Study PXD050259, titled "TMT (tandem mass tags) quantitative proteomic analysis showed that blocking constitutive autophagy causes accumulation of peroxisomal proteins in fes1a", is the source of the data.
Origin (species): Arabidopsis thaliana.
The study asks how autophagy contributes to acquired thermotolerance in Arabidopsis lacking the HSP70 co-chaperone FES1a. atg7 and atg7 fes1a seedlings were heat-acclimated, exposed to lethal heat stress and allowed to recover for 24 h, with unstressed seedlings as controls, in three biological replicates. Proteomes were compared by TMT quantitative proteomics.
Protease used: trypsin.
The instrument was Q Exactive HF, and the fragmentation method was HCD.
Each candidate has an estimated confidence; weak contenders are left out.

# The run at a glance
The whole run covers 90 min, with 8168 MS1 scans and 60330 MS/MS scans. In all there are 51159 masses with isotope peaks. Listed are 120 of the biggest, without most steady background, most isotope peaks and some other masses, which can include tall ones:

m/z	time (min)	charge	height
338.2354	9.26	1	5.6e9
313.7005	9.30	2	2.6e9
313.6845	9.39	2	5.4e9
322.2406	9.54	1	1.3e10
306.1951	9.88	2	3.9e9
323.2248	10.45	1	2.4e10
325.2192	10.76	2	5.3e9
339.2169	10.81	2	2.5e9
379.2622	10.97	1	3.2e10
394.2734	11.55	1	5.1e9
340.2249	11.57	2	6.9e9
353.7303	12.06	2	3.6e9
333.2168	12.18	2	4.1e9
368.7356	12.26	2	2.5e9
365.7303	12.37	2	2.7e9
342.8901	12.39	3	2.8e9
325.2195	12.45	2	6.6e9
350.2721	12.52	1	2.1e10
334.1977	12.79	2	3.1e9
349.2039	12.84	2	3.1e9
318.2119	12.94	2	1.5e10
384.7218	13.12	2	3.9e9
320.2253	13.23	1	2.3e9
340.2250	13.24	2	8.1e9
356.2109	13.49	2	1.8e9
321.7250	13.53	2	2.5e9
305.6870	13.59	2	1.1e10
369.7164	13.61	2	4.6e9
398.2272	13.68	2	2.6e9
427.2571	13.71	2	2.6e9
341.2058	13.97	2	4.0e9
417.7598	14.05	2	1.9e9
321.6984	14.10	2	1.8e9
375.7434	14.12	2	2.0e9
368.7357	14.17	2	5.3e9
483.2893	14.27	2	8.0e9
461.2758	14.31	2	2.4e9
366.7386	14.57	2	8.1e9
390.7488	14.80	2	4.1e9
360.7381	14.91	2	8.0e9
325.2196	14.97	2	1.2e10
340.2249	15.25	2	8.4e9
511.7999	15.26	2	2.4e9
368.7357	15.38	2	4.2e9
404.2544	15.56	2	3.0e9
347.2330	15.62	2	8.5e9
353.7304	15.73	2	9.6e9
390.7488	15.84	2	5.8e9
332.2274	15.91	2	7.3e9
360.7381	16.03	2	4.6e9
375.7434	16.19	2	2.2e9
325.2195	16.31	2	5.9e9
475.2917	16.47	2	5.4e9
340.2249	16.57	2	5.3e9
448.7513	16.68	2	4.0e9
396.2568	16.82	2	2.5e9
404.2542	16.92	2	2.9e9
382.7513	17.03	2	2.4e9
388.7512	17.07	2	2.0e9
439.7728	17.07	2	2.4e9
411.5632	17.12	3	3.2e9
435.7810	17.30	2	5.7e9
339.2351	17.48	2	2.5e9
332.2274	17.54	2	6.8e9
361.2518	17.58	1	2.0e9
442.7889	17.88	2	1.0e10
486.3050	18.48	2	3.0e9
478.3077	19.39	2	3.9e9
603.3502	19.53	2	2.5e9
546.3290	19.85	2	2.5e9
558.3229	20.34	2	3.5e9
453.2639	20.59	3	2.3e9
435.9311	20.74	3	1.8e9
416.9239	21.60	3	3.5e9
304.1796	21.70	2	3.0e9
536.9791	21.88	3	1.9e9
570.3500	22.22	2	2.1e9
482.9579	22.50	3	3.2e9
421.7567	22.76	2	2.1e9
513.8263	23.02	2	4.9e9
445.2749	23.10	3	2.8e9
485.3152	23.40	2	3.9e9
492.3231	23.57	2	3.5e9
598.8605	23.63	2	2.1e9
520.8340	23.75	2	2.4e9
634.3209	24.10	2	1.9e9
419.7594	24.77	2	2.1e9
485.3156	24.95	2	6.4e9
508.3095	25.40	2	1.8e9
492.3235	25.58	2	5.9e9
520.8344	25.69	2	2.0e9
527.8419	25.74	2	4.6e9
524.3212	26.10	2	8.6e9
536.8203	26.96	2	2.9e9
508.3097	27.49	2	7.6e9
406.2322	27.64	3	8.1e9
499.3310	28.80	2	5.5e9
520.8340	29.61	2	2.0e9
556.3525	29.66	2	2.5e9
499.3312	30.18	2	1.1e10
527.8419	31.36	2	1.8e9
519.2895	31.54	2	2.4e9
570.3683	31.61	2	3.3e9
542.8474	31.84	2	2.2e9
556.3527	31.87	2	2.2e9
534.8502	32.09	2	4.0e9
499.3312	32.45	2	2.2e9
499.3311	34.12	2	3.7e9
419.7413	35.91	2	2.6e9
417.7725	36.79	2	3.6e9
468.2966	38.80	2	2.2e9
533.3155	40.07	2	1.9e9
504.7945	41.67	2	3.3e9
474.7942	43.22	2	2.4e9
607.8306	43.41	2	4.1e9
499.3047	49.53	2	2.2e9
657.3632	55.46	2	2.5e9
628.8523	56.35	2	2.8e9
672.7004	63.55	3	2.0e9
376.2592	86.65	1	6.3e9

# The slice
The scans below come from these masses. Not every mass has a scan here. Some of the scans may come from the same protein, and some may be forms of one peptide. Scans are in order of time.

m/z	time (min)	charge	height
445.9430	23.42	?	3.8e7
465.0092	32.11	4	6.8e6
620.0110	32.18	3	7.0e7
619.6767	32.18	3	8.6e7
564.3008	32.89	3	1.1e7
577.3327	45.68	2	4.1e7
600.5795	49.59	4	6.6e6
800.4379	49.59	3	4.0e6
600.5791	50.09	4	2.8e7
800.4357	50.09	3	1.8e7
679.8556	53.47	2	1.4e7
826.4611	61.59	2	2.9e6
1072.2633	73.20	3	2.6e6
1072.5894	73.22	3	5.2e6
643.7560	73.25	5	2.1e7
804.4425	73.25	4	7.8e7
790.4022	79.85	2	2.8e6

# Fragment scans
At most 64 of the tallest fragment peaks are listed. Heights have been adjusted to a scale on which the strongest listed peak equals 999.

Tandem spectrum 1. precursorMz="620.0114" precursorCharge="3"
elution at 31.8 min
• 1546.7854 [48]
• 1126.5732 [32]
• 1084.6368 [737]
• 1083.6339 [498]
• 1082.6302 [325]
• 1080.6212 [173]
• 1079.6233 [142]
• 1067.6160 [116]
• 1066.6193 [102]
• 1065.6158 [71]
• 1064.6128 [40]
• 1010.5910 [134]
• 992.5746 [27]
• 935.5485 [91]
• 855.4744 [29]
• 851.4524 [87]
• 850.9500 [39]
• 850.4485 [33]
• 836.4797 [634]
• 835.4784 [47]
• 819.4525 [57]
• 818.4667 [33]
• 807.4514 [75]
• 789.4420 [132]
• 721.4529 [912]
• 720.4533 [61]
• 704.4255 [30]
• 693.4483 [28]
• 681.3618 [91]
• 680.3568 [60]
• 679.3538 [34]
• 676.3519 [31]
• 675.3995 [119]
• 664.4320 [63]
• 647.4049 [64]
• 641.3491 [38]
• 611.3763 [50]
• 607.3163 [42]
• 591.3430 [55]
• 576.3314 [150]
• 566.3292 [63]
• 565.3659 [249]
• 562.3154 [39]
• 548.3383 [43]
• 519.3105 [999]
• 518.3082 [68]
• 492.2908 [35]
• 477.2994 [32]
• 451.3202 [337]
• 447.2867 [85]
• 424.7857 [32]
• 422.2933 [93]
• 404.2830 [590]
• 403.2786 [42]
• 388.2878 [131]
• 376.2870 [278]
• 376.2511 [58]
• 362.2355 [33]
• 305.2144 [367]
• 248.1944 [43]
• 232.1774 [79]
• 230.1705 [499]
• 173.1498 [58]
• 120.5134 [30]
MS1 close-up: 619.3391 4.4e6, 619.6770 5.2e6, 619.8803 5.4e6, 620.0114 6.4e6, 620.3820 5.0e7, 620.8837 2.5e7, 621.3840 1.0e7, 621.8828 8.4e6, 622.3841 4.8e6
Interpretation: (tmtpro)-GVDGTC(cam)DQIRK(tmtpro) via the M+1 peak [toss-up, 50%]
Source protein: Cysteine proteinase RD21A (RD21A, P43297), if the peptide is right
Annotation: tag ion at 305.2144, b1 at 362.2355, y4++ at 424.7857, y1 at 451.3202, a3 at 548.3383, y6++ at 562.3154, b3 at 576.3314, y8++ at 641.3491

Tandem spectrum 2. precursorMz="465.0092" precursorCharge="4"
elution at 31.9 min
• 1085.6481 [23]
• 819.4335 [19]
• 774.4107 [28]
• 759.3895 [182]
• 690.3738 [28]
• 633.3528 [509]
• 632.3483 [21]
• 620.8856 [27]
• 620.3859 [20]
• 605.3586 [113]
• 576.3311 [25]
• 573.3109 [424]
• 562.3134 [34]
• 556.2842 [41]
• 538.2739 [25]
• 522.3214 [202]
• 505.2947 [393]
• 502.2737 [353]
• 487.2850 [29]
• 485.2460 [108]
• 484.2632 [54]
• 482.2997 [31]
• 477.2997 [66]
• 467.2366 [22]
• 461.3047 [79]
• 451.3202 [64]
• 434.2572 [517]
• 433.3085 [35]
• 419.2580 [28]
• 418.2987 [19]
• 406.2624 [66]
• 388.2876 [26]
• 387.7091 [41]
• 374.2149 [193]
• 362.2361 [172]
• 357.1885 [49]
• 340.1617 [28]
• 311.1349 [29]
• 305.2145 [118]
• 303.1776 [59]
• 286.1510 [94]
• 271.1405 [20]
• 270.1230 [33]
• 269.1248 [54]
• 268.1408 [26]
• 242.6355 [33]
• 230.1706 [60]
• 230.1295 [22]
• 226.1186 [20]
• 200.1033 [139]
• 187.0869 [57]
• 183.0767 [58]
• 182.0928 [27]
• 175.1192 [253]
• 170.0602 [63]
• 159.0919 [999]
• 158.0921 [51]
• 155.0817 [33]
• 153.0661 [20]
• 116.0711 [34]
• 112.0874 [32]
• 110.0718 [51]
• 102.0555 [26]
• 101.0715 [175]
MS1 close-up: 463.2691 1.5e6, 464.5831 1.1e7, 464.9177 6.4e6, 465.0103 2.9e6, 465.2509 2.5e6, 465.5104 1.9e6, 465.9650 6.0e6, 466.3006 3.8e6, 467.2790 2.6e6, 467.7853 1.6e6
Interpretation: (tmtpro)-GVDGTC(cam)DQIRK(tmtpro) [very likely, 90%]
Source protein: Cysteine proteinase RD21A (RD21A, P43297)
Annotation: imm(Q) at 101.0715, imm(R-NH3) at 112.0874, tag ion at 305.2145, b1 at 362.2361, a2 at 433.3085, y1 at 451.3202, b2 at 461.3047, y5++ at 482.2997, y6++ at 562.3134, b3 at 576.3311, a4 at 605.3586, y8-H2O++ at 632.3483, b4 at 633.3528

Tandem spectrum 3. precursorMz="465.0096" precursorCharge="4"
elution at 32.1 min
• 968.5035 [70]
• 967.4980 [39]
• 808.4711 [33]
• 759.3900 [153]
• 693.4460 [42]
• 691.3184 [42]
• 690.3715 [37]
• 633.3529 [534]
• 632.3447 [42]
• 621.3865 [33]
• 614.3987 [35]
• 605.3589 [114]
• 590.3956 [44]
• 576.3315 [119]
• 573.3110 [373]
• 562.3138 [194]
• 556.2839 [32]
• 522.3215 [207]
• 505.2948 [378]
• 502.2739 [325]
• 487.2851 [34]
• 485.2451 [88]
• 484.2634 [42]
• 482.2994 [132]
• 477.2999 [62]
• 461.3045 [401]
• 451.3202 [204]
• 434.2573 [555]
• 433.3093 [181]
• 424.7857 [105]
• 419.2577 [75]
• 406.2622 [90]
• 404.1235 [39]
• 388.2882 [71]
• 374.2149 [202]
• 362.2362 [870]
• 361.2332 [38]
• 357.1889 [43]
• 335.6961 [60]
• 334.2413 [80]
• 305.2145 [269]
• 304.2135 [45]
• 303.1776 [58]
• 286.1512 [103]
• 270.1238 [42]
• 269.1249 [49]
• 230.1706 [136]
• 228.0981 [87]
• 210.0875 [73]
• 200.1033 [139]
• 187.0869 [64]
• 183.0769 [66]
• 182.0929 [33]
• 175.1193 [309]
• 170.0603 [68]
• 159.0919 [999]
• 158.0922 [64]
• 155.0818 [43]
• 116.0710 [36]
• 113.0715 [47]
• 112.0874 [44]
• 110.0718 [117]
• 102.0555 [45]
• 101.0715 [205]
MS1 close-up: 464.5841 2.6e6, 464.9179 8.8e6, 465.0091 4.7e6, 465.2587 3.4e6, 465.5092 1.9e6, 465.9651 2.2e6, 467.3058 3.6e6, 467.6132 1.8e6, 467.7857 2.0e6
The same precursor as scan 2 and at about the same time. Recurring here: scan 2's b1, b2, b3, b4, y1, y5++ and y6++.
Interpretation: (tmtpro)-GVDGTC(cam)DQIRK(tmtpro) [near certain, 99%]
Source protein: Cysteine proteinase RD21A (RD21A, P43297)
Annotation: imm(Q) at 101.0715, imm(R-NH3) at 112.0874, y2++ at 304.2135, tag ion at 305.2145, a1 at 334.2413, b1 at 362.2362, internal-C(cam)DQ at 404.1235, y4++ at 424.7857, a2 at 433.3093, y1 at 451.3202, b2 at 461.3045, y5++ at 482.2994, y6++ at 562.3138, b3 at 576.3315, y2-NH3 at 590.3956, a4 at 605.3589, y8-H2O++ at 632.3447, b4 at 633.3529

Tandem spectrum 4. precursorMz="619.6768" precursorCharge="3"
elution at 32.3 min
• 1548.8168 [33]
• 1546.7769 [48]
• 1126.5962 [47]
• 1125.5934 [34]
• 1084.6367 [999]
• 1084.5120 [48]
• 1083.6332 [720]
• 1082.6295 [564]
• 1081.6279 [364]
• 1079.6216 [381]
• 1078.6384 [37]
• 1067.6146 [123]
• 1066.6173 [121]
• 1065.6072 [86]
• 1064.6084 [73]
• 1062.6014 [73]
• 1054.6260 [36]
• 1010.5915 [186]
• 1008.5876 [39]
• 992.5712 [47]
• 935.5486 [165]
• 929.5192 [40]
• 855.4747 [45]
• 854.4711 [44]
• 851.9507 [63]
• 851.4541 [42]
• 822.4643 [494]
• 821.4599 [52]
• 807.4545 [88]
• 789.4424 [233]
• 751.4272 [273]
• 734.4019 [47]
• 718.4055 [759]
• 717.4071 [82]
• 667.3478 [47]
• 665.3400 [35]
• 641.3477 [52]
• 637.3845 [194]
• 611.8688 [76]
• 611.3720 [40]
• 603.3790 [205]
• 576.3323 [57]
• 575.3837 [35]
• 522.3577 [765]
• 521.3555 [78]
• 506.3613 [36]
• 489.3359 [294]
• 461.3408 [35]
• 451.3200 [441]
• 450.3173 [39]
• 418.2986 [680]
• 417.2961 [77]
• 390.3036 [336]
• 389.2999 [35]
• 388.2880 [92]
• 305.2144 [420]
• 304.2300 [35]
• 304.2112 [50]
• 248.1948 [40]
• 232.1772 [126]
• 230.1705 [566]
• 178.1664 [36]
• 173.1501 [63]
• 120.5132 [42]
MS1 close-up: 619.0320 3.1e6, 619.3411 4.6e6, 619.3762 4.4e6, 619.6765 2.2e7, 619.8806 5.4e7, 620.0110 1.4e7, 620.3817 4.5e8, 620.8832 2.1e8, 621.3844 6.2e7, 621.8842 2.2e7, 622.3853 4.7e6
The same neutral mass as scan 3, at another charge and at about the same time. Recurring here: scan 3's b3, y1 and y2++.
Interpretation: (tmtpro)-GVDGTC(cam)DQIRK(tmtpro) [very likely, 90%]
Source protein: Cysteine proteinase RD21A (RD21A, P43297)
Annotation: y2++ at 304.2112, tag ion at 305.2144, y1 at 451.3200, b3 at 576.3323, y8++ at 641.3477, b5 at 734.4019

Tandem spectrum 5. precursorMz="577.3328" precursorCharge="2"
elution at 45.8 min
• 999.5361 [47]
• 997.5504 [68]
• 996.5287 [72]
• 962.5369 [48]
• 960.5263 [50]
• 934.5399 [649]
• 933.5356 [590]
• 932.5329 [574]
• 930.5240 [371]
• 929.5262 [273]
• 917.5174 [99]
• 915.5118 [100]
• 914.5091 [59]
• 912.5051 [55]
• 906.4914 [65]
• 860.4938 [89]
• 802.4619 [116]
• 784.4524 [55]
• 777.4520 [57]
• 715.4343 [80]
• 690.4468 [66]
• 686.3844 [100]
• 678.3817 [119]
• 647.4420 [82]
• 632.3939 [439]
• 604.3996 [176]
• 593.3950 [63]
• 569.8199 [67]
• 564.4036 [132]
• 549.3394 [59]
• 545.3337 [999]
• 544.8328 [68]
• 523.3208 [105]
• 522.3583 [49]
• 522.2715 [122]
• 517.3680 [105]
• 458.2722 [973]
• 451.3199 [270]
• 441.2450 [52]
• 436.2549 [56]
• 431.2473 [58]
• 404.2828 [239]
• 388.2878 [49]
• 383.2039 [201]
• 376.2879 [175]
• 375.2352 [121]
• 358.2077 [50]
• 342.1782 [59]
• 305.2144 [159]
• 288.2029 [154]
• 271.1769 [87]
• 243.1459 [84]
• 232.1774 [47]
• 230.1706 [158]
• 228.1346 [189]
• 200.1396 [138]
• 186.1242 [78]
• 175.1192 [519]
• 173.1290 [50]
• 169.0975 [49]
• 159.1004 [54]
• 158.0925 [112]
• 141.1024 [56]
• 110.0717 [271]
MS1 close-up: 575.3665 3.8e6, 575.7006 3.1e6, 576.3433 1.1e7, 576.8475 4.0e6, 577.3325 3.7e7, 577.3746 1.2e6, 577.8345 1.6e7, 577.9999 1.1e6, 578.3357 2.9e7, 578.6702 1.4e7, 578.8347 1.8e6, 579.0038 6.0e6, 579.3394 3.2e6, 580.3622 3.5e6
Interpretation: (tmtpro)-VLDM(ox)SIR [near certain, 99%]
Source protein: ATP synthase subunit O, mitochondrial (At5g13450, Q96251)
Annotation: y1-NH3 at 158.0925, y1 at 175.1192, y2-NH3 at 271.1769, y2 at 288.2029, tag ion at 305.2144, y3-NH3 at 358.2077, y3 at 375.2352, a1 at 376.2879, b1 at 404.2828, y4-CH4SO at 458.2722, b2 at 517.3680, y4 at 522.2715, prec-CH4SO++ at 545.3337, a3 at 604.3996, b3 at 632.3939, y6-CH4SO at 686.3844, b4-CH4SO at 715.4343, b5-CH4SO at 802.4619

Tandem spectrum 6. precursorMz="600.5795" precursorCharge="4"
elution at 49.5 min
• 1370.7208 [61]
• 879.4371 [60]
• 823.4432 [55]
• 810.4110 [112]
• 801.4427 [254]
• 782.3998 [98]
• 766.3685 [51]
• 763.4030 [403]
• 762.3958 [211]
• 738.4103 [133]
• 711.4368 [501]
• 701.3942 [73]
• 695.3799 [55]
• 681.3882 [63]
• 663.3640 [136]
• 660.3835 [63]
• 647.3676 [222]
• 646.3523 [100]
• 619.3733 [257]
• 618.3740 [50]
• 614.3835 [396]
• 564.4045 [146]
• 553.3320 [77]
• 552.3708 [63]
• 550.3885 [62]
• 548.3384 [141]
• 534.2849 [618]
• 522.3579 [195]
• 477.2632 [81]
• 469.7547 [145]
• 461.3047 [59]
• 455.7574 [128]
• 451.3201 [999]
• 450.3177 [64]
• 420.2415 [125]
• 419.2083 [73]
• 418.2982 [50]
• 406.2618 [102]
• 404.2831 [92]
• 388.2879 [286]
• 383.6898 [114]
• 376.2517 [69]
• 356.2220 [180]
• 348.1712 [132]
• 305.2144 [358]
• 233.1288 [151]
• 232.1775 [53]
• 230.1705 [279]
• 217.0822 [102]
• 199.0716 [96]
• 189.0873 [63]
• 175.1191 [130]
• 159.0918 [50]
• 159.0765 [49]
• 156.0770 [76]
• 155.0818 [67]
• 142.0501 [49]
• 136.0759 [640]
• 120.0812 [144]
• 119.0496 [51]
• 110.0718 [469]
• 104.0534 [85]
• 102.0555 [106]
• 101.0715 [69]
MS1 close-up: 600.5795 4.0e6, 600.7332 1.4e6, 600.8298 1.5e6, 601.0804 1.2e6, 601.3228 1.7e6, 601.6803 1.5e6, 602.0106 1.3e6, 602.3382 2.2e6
Interpretation: (tmtpro)-N(deam)GGIDTDK(tmtpro)DYPYK(tmtpro) [near certain, 99%]
Source protein: Cysteine proteinase RD21A (RD21A, P43297)
Annotation: imm(Y) at 136.0759, internal-DT-CO at 189.0873, internal-DT-H2O at 199.0716, internal-DT at 217.0822, tag ion at 305.2144, y3++ at 356.2220, b1 at 420.2415, y1 at 451.3201, b2 at 477.2632, b3 at 534.2849, internal-DK(tmtpro) at 548.3384, y2 at 614.3835, a4 at 619.3733, b4 at 647.3676, internal-DK(tmtpro)D at 663.3640, y3 at 711.4368, b5 at 762.3958, b9++ at 763.4030

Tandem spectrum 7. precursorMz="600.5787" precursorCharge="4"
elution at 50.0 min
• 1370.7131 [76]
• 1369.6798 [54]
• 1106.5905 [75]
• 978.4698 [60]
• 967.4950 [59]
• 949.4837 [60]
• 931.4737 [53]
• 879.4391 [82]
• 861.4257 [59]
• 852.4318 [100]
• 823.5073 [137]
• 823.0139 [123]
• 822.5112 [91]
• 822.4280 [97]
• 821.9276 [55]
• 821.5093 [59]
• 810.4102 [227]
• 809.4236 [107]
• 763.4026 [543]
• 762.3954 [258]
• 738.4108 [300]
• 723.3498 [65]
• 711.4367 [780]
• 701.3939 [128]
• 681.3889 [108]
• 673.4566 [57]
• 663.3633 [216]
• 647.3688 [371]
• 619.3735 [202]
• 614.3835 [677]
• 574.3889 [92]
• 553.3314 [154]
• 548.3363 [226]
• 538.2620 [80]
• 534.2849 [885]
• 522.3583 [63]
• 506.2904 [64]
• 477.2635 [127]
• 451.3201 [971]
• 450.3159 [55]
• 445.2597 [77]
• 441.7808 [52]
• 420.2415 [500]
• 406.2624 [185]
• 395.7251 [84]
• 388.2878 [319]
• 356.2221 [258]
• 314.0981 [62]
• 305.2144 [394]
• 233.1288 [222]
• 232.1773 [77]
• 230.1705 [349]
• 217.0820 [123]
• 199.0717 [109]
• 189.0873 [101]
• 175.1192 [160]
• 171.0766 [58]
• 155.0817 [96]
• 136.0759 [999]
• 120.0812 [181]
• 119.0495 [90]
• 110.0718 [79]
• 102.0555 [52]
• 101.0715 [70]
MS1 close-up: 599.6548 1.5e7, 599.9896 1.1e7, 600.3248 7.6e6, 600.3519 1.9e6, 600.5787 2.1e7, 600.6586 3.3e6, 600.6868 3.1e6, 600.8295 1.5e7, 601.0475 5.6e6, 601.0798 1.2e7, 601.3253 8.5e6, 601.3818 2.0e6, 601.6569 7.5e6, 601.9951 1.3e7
Same precursor as scan 6. Shared peaks include that scan's b3, b4, b5, b9++, y1, y2, y3 and y3++.
Interpretation: (tmtpro)-N(deam)GGIDTDK(tmtpro)DYPYK(tmtpro) [near certain, 99%]
Source protein: Cysteine proteinase RD21A (RD21A, P43297)
Annotation: imm(Y) at 136.0759, internal-DT-CO at 189.0873, internal-DT-H2O at 199.0717, internal-DT at 217.0820, tag ion at 305.2144, y3++ at 356.2221, b1 at 420.2415, y1 at 451.3201, b2 at 477.2635, a3 at 506.2904, b3 at 534.2849, internal-DK(tmtpro) at 548.3363, y2 at 614.3835, a4 at 619.3735, b4 at 647.3688, internal-DK(tmtpro)D at 663.3633, y3 at 711.4367, b5 at 762.3954, b9++ at 763.4026, b7 at 978.4698

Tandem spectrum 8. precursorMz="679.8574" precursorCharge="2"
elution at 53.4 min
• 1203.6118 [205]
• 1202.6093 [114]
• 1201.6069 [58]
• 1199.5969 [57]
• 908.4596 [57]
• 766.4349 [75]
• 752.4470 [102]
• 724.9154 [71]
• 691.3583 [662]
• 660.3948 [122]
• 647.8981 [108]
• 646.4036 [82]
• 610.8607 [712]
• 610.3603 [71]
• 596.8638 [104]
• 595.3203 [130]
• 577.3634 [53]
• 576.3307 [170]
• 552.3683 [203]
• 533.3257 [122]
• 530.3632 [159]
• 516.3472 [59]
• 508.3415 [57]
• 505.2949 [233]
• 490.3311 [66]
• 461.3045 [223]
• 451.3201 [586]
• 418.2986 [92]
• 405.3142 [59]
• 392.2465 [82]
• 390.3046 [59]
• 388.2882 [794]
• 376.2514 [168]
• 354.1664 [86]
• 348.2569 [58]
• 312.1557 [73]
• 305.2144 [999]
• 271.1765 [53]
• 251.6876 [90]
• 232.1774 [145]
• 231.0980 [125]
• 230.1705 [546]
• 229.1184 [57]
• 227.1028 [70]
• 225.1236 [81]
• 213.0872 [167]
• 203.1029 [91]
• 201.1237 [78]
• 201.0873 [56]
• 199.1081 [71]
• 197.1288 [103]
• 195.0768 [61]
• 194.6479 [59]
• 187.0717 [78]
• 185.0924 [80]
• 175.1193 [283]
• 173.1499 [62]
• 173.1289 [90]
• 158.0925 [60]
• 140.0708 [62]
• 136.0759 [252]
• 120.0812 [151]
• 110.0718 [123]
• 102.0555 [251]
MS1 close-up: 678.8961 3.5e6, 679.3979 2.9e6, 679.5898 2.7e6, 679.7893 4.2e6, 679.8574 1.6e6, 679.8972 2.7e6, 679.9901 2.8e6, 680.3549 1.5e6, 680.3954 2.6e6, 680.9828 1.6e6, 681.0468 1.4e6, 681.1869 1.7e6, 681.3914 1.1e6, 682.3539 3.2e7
Interpretation: (tmtpro)-SWGESGYLR [very likely, 90%]
Source protein: Cysteine proteinase RD21A (RD21A, P43297)
Annotation: imm(E) at 102.0555, imm(Y) at 136.0759, y1-NH3 at 158.0925, y1 at 175.1193, y2-NH3 at 271.1765, tag ion at 305.2144, y6-NH3++ at 354.1664, b1 at 392.2465, y5 at 595.3203, b6 at 908.4596

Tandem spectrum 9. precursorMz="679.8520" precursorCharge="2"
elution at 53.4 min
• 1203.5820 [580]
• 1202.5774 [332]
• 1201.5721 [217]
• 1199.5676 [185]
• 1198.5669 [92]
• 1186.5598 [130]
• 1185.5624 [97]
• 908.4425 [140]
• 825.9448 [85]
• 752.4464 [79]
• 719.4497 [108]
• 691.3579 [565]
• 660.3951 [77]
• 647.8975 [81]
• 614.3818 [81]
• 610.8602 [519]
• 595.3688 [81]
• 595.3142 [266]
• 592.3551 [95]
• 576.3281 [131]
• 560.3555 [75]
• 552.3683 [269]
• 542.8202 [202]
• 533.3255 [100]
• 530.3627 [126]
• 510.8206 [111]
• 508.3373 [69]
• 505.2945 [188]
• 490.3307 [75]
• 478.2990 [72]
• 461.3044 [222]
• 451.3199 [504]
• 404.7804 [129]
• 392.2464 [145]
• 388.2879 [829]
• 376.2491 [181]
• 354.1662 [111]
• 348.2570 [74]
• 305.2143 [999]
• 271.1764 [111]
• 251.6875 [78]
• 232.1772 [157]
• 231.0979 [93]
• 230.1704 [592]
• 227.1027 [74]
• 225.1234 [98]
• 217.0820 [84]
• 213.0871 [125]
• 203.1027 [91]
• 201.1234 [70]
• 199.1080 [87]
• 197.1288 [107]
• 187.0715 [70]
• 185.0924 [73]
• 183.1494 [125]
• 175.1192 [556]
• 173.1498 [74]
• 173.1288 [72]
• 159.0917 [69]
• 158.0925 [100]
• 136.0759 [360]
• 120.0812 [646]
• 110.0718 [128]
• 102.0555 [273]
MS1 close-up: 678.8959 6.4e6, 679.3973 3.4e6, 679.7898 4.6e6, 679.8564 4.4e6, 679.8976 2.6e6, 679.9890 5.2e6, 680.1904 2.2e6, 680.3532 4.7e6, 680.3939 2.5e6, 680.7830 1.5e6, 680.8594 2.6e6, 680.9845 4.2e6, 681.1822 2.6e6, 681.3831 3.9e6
The same precursor as scan 8 and at about the same time. The peaks in common include scan 8's b1, b6, y1 and y5.
Interpretation: (tmtpro)-SWGESGYLR [very likely, 90%]
Source protein: Cysteine proteinase RD21A (RD21A, P43297)
Annotation: imm(E) at 102.0555, imm(Y) at 136.0759, y1-NH3 at 158.0925, imm(W) at 159.0917, y1 at 175.1192, y2-NH3 at 271.1764, tag ion at 305.2143, y6-NH3++ at 354.1662, b1 at 392.2464, y5 at 595.3142, b6 at 908.4425

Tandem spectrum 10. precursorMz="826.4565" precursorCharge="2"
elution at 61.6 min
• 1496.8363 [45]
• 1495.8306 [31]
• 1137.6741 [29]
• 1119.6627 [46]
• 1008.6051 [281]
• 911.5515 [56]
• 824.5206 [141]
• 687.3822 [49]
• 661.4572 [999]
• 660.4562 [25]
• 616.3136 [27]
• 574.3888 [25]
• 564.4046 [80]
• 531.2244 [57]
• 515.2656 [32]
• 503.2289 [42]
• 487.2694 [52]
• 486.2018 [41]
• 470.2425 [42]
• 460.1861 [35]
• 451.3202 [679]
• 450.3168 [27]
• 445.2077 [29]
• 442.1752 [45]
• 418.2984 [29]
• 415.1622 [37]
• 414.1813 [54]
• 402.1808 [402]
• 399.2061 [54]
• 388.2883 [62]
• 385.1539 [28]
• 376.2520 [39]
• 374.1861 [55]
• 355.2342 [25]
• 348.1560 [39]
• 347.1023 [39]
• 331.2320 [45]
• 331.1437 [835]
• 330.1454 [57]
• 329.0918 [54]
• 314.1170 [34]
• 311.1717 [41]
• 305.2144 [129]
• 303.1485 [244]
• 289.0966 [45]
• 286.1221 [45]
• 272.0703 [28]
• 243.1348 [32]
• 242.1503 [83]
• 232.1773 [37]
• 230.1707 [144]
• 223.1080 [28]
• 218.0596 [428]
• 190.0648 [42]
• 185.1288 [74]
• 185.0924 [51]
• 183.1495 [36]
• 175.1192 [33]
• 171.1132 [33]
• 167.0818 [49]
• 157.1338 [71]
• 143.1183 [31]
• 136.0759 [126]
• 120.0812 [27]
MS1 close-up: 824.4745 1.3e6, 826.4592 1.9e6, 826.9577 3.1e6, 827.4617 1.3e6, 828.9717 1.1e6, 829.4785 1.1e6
Interpretation: C(cam)GIAIEPSYPIK(tmtpro) [near certain, 99%]
Source protein: Cysteine proteinase RD21A (RD21A, P43297)
Annotation: imm(Y) at 136.0759, internal-GI-CO at 143.1183, internal-IA-CO at 157.1338, internal-PS-H2O at 167.0818, internal-GI at 171.1132, internal-PS at 185.0924, internal-IA at 185.1288, a2 at 190.0648, b2 at 218.0596, internal-GIA at 242.1503, internal-IE at 243.1348, a3 at 303.1485, tag ion at 305.2144, internal-PSY-H2O at 330.1454, b3 at 331.1437, internal-PSY at 348.1560, internal-GIAI at 355.2342, a4 at 374.1861, b4 at 402.1808, internal-PSYP at 445.2077, y1 at 451.3202, a5 at 487.2694, b5 at 515.2656, y2 at 564.4046, y3 at 661.4572, y4 at 824.5206, y5 at 911.5515, y6 at 1008.6051

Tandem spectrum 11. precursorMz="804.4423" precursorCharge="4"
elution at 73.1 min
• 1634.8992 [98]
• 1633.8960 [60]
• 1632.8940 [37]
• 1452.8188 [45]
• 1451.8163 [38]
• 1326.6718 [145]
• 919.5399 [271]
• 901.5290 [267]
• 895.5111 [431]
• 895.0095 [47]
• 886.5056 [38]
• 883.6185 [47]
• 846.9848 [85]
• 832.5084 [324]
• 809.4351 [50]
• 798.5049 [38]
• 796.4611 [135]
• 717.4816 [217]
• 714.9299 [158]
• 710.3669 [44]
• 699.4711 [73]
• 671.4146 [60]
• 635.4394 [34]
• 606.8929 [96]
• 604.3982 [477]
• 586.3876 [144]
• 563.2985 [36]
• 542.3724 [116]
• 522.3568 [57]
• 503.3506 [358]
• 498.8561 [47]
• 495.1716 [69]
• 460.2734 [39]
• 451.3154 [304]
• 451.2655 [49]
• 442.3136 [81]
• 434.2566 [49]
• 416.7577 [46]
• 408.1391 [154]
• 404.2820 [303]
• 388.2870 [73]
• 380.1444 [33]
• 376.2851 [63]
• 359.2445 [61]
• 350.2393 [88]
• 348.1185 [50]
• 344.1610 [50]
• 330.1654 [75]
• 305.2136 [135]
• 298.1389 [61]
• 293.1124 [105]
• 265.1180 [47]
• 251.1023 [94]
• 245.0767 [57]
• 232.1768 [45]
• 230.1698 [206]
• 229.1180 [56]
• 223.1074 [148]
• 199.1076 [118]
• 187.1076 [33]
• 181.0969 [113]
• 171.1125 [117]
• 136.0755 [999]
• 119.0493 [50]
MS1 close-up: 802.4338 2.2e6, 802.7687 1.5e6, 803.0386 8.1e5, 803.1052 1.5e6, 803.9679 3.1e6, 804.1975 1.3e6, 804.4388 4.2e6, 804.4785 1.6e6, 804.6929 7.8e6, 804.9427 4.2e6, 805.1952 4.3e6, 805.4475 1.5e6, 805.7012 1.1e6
Interpretation: (tmtpro)-VVTIDSYEDVPTYSEESLK(tmtpro)K(tmtpro) [near certain, 99%]
Source protein: Cysteine proteinase RD21A (RD21A, P43297)
Annotation: imm(Y) at 136.0755, internal-PT-CO at 171.1125, internal-PT-H2O at 181.0969, internal-PT at 199.1076, internal-SY-CO at 223.1074, internal-ID at 229.1180, internal-ED at 245.0767, internal-SY at 251.1023, internal-TY at 265.1180, internal-YE at 293.1124, tag ion at 305.2136, internal-TID at 330.1654, a1 at 376.2851, internal-SYE at 380.1444, b1 at 404.2820, internal-YED at 408.1391, y2++ at 442.3136, y1 at 451.3154, internal-DSYE at 495.1716, y3++ at 498.8561, b2 at 503.3506, y4++ at 542.3724, b3-H2O at 586.3876, b3 at 604.3982, y5++ at 606.8929, y6++ at 671.4146, b4-H2O at 699.4711, y7++ at 714.9299, b4 at 717.4816, y8++ at 796.4611, b5 at 832.5084, y9++ at 846.9848, y2 at 883.6185, y10-H2O++ at 886.5056, y10++ at 895.5111, b6-H2O at 901.5290, b6 at 919.5399, b9 at 1326.6718
Probable co-eluting peptide: (tmtpro)-EEFVYLAK(tmtpro), charge 2, m/z 803.97; its peaks: y2 at 522.3568, b2 at 563.2985, y3 at 635.4394, b3 at 710.3669, y4 at 798.5049, b4 at 809.4351

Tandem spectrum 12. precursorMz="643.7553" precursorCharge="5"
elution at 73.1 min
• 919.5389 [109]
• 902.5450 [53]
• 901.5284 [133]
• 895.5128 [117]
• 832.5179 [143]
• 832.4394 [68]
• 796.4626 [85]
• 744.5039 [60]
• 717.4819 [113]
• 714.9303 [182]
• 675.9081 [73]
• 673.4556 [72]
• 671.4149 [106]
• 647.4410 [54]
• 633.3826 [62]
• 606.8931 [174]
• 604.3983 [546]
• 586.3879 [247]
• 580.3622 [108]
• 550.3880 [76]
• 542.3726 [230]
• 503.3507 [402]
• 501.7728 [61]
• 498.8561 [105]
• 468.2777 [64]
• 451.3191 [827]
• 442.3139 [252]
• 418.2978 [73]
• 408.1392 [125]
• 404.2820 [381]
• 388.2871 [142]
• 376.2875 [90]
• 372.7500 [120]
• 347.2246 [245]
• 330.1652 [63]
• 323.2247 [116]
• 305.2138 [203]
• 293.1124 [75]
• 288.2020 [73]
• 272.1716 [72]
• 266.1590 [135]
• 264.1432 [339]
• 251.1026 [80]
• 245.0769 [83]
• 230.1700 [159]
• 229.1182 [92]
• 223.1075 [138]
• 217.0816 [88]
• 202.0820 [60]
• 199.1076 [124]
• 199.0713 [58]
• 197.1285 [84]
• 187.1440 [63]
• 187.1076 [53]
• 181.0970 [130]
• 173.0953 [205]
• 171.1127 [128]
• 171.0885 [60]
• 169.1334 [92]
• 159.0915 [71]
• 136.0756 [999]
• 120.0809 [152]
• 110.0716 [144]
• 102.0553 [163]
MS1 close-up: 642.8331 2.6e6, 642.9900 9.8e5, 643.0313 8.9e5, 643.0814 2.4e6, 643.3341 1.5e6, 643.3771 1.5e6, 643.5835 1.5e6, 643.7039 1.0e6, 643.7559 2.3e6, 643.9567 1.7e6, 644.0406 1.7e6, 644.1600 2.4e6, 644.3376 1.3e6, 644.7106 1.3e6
Same neutral mass as scan 11, in a different charge state and at about the same time. Shared peaks include scan 11's y2++, y3++, y4++, y5++, y6++, y7++, y8++ and y10++.
Interpretation: (tmtpro)-VVTIDSYEDVPTYSEESLK(tmtpro)K(tmtpro) [near certain, 99%]
Source protein: Cysteine proteinase RD21A (RD21A, P43297)
Annotation: imm(E) at 102.0553, imm(Y) at 136.0756, internal-VP-CO at 169.1334, internal-PT-CO at 171.1127, internal-PT-H2O at 181.0970, internal-VP at 197.1285, internal-SE-H2O at 199.0713, internal-PT at 199.1076, internal-SE at 217.0816, internal-SY-CO at 223.1075, internal-ID at 229.1182, internal-ED at 245.0769, internal-SY at 251.1026, internal-YE at 293.1124, tag ion at 305.2138, internal-TID at 330.1652, a1 at 376.2875, b1 at 404.2820, internal-YED at 408.1392, y2++ at 442.3139, y1 at 451.3191, y3++ at 498.8561, b2 at 503.3507, y4++ at 542.3726, b3-H2O at 586.3879, b3 at 604.3983, y5++ at 606.8931, y6++ at 671.4149, y7++ at 714.9303, b4 at 717.4819, y8++ at 796.4626, y10++ at 895.5128, b6-H2O at 901.5284, b6 at 919.5389

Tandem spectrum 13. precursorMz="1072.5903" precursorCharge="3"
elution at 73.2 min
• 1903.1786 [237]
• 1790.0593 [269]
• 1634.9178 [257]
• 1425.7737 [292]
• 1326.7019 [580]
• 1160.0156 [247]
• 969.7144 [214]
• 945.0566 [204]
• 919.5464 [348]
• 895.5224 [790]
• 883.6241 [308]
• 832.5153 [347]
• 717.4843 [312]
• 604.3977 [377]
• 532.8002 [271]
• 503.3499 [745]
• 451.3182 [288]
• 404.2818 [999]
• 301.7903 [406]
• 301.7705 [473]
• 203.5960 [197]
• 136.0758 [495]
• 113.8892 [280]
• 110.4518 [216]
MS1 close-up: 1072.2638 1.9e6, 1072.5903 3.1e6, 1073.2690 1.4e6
Interpretation: (tmtpro)-VVTIDSYEDVPTYSEESLK(tmtpro)K(tmtpro) via the M+1 peak [near certain, 99%]
Source protein: Cysteine proteinase RD21A (RD21A, P43297)
Annotation: imm(Y) at 136.0758, b1 at 404.2818, y1 at 451.3182, b2 at 503.3499, b3 at 604.3977, b4 at 717.4843, b5 at 832.5153, y2 at 883.6241, y10++ at 895.5224, b6 at 919.5464, y11++ at 945.0566

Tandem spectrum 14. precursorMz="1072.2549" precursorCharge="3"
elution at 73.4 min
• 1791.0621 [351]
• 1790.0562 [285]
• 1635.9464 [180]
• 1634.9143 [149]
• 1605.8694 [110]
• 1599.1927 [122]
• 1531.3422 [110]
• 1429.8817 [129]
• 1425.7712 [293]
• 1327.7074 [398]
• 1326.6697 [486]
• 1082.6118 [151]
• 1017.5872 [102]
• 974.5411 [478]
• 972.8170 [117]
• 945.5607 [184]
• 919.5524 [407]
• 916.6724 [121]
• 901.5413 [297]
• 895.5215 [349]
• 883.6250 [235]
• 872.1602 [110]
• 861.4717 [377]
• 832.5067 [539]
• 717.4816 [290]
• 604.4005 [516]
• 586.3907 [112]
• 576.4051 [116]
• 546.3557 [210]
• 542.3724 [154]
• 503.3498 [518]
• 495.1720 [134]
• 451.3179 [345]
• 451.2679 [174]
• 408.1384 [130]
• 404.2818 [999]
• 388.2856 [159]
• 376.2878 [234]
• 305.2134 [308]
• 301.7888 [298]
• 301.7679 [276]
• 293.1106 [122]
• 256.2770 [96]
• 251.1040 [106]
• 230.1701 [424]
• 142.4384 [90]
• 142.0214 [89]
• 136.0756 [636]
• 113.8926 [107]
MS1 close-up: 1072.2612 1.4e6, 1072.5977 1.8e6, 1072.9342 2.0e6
Same neutral mass as scan 12, at another charge and at about the same time. Recurring here: scan 12's b1, b2, b3, b4, b6, y1, y4++ and y10++.
Interpretation: (tmtpro)-VVTIDSYEDVPTYSEESLK(tmtpro)K(tmtpro) [near certain, 99%]
Source protein: Cysteine proteinase RD21A (RD21A, P43297)
Annotation: imm(Y) at 136.0756, internal-SY at 251.1040, internal-YE at 293.1106, tag ion at 305.2134, a1 at 376.2878, b1 at 404.2818, internal-YED at 408.1384, y1 at 451.3179, internal-DSYE at 495.1720, b2 at 503.3498, y4++ at 542.3724, a3 at 576.4051, b3-H2O at 586.3907, b3 at 604.4005, b4 at 717.4816, b5 at 832.5067, y2 at 883.6250, y10++ at 895.5215, b6-H2O at 901.5413, b6 at 919.5524, b7 at 1082.6118, b9 at 1326.6697, b10 at 1425.7712

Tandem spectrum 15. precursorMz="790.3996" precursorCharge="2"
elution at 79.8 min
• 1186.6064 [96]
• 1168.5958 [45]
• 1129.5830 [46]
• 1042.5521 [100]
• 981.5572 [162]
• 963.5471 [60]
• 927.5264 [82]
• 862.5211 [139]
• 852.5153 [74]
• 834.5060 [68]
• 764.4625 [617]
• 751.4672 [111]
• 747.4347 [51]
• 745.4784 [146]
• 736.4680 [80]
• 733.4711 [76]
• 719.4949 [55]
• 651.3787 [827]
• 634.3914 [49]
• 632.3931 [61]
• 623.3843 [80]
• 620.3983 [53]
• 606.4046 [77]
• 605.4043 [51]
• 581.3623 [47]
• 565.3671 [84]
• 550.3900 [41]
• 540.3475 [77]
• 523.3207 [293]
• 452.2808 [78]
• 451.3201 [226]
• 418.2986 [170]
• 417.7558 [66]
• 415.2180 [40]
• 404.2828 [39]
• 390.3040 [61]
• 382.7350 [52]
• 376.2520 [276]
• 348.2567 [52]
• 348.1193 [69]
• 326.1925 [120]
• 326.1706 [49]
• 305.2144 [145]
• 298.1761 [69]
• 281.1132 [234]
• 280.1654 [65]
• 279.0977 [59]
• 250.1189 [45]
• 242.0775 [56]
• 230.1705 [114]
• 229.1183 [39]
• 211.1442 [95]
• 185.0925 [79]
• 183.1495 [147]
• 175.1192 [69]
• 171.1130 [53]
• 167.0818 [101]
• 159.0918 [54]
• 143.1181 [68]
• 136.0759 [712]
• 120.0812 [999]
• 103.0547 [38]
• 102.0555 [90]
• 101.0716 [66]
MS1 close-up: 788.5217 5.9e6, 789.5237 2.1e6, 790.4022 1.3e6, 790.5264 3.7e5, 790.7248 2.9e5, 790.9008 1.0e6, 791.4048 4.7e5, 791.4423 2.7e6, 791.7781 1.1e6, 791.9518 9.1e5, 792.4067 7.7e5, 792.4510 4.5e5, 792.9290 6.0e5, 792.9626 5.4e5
Interpretation: (tmtpro)-AFQLYDSGIFD [near certain, 99%]
Source protein: Cysteine proteinase RD21A (RD21A, P43297)
Annotation: imm(Q) at 101.0716, imm(F) at 120.0812, imm(Y) at 136.0759, internal-GI-CO at 143.1181, internal-GI at 171.1130, internal-YD at 279.0977, y2 at 281.1132, tag ion at 305.2144, a1 at 348.2567, b1 at 376.2520, b2 at 523.3207, a3 at 623.3843, b3 at 651.3787, a4 at 736.4680, b4-NH3 at 747.4347, b4 at 764.4625, b5 at 927.5264, b6 at 1042.5521, b7 at 1129.5830, b8-H2O at 1168.5958, b8 at 1186.6064

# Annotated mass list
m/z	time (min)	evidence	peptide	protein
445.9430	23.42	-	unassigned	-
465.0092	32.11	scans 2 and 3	(tmtpro)-GVDGTC(cam)DQIRK(tmtpro)	RD21A
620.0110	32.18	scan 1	(tmtpro)-GVDGTC(cam)DQIRK(tmtpro) via the M+1 peak (uncertain)	RD21A, if the peptide is right
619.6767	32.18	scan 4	(tmtpro)-GVDGTC(cam)DQIRK(tmtpro)	RD21A
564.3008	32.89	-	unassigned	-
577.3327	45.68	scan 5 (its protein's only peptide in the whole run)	(tmtpro)-VLDM(ox)SIR	At5g13450 (rests on one peptide)
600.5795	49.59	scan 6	(tmtpro)-N(deam)GGIDTDK(tmtpro)DYPYK(tmtpro)	RD21A
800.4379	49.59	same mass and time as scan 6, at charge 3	(tmtpro)-N(deam)GGIDTDK(tmtpro)DYPYK(tmtpro)	RD21A
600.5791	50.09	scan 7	(tmtpro)-N(deam)GGIDTDK(tmtpro)DYPYK(tmtpro)	RD21A
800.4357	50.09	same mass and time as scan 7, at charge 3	(tmtpro)-N(deam)GGIDTDK(tmtpro)DYPYK(tmtpro)	RD21A
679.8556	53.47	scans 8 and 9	(tmtpro)-SWGESGYLR	RD21A
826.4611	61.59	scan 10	C(cam)GIAIEPSYPIK(tmtpro)	RD21A
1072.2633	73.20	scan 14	(tmtpro)-VVTIDSYEDVPTYSEESLK(tmtpro)K(tmtpro)	RD21A
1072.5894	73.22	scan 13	(tmtpro)-VVTIDSYEDVPTYSEESLK(tmtpro)K(tmtpro) via the M+1 peak	RD21A
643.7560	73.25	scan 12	(tmtpro)-VVTIDSYEDVPTYSEESLK(tmtpro)K(tmtpro)	RD21A
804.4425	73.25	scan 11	(tmtpro)-VVTIDSYEDVPTYSEESLK(tmtpro)K(tmtpro)	RD21A
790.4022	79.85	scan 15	(tmtpro)-AFQLYDSGIFD	RD21A

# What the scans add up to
- Scans 2, 3, 4, 6, 7, 8, 9, 10, 11, 12, 13, 14 and 15: 6 peptides of Cysteine proteinase RD21A (RD21A, P43297). These scans cover residues 215-238, 242-261, 278-288, 322-330 and 342-353 of its 462 residues. Scan 1 may belong here too.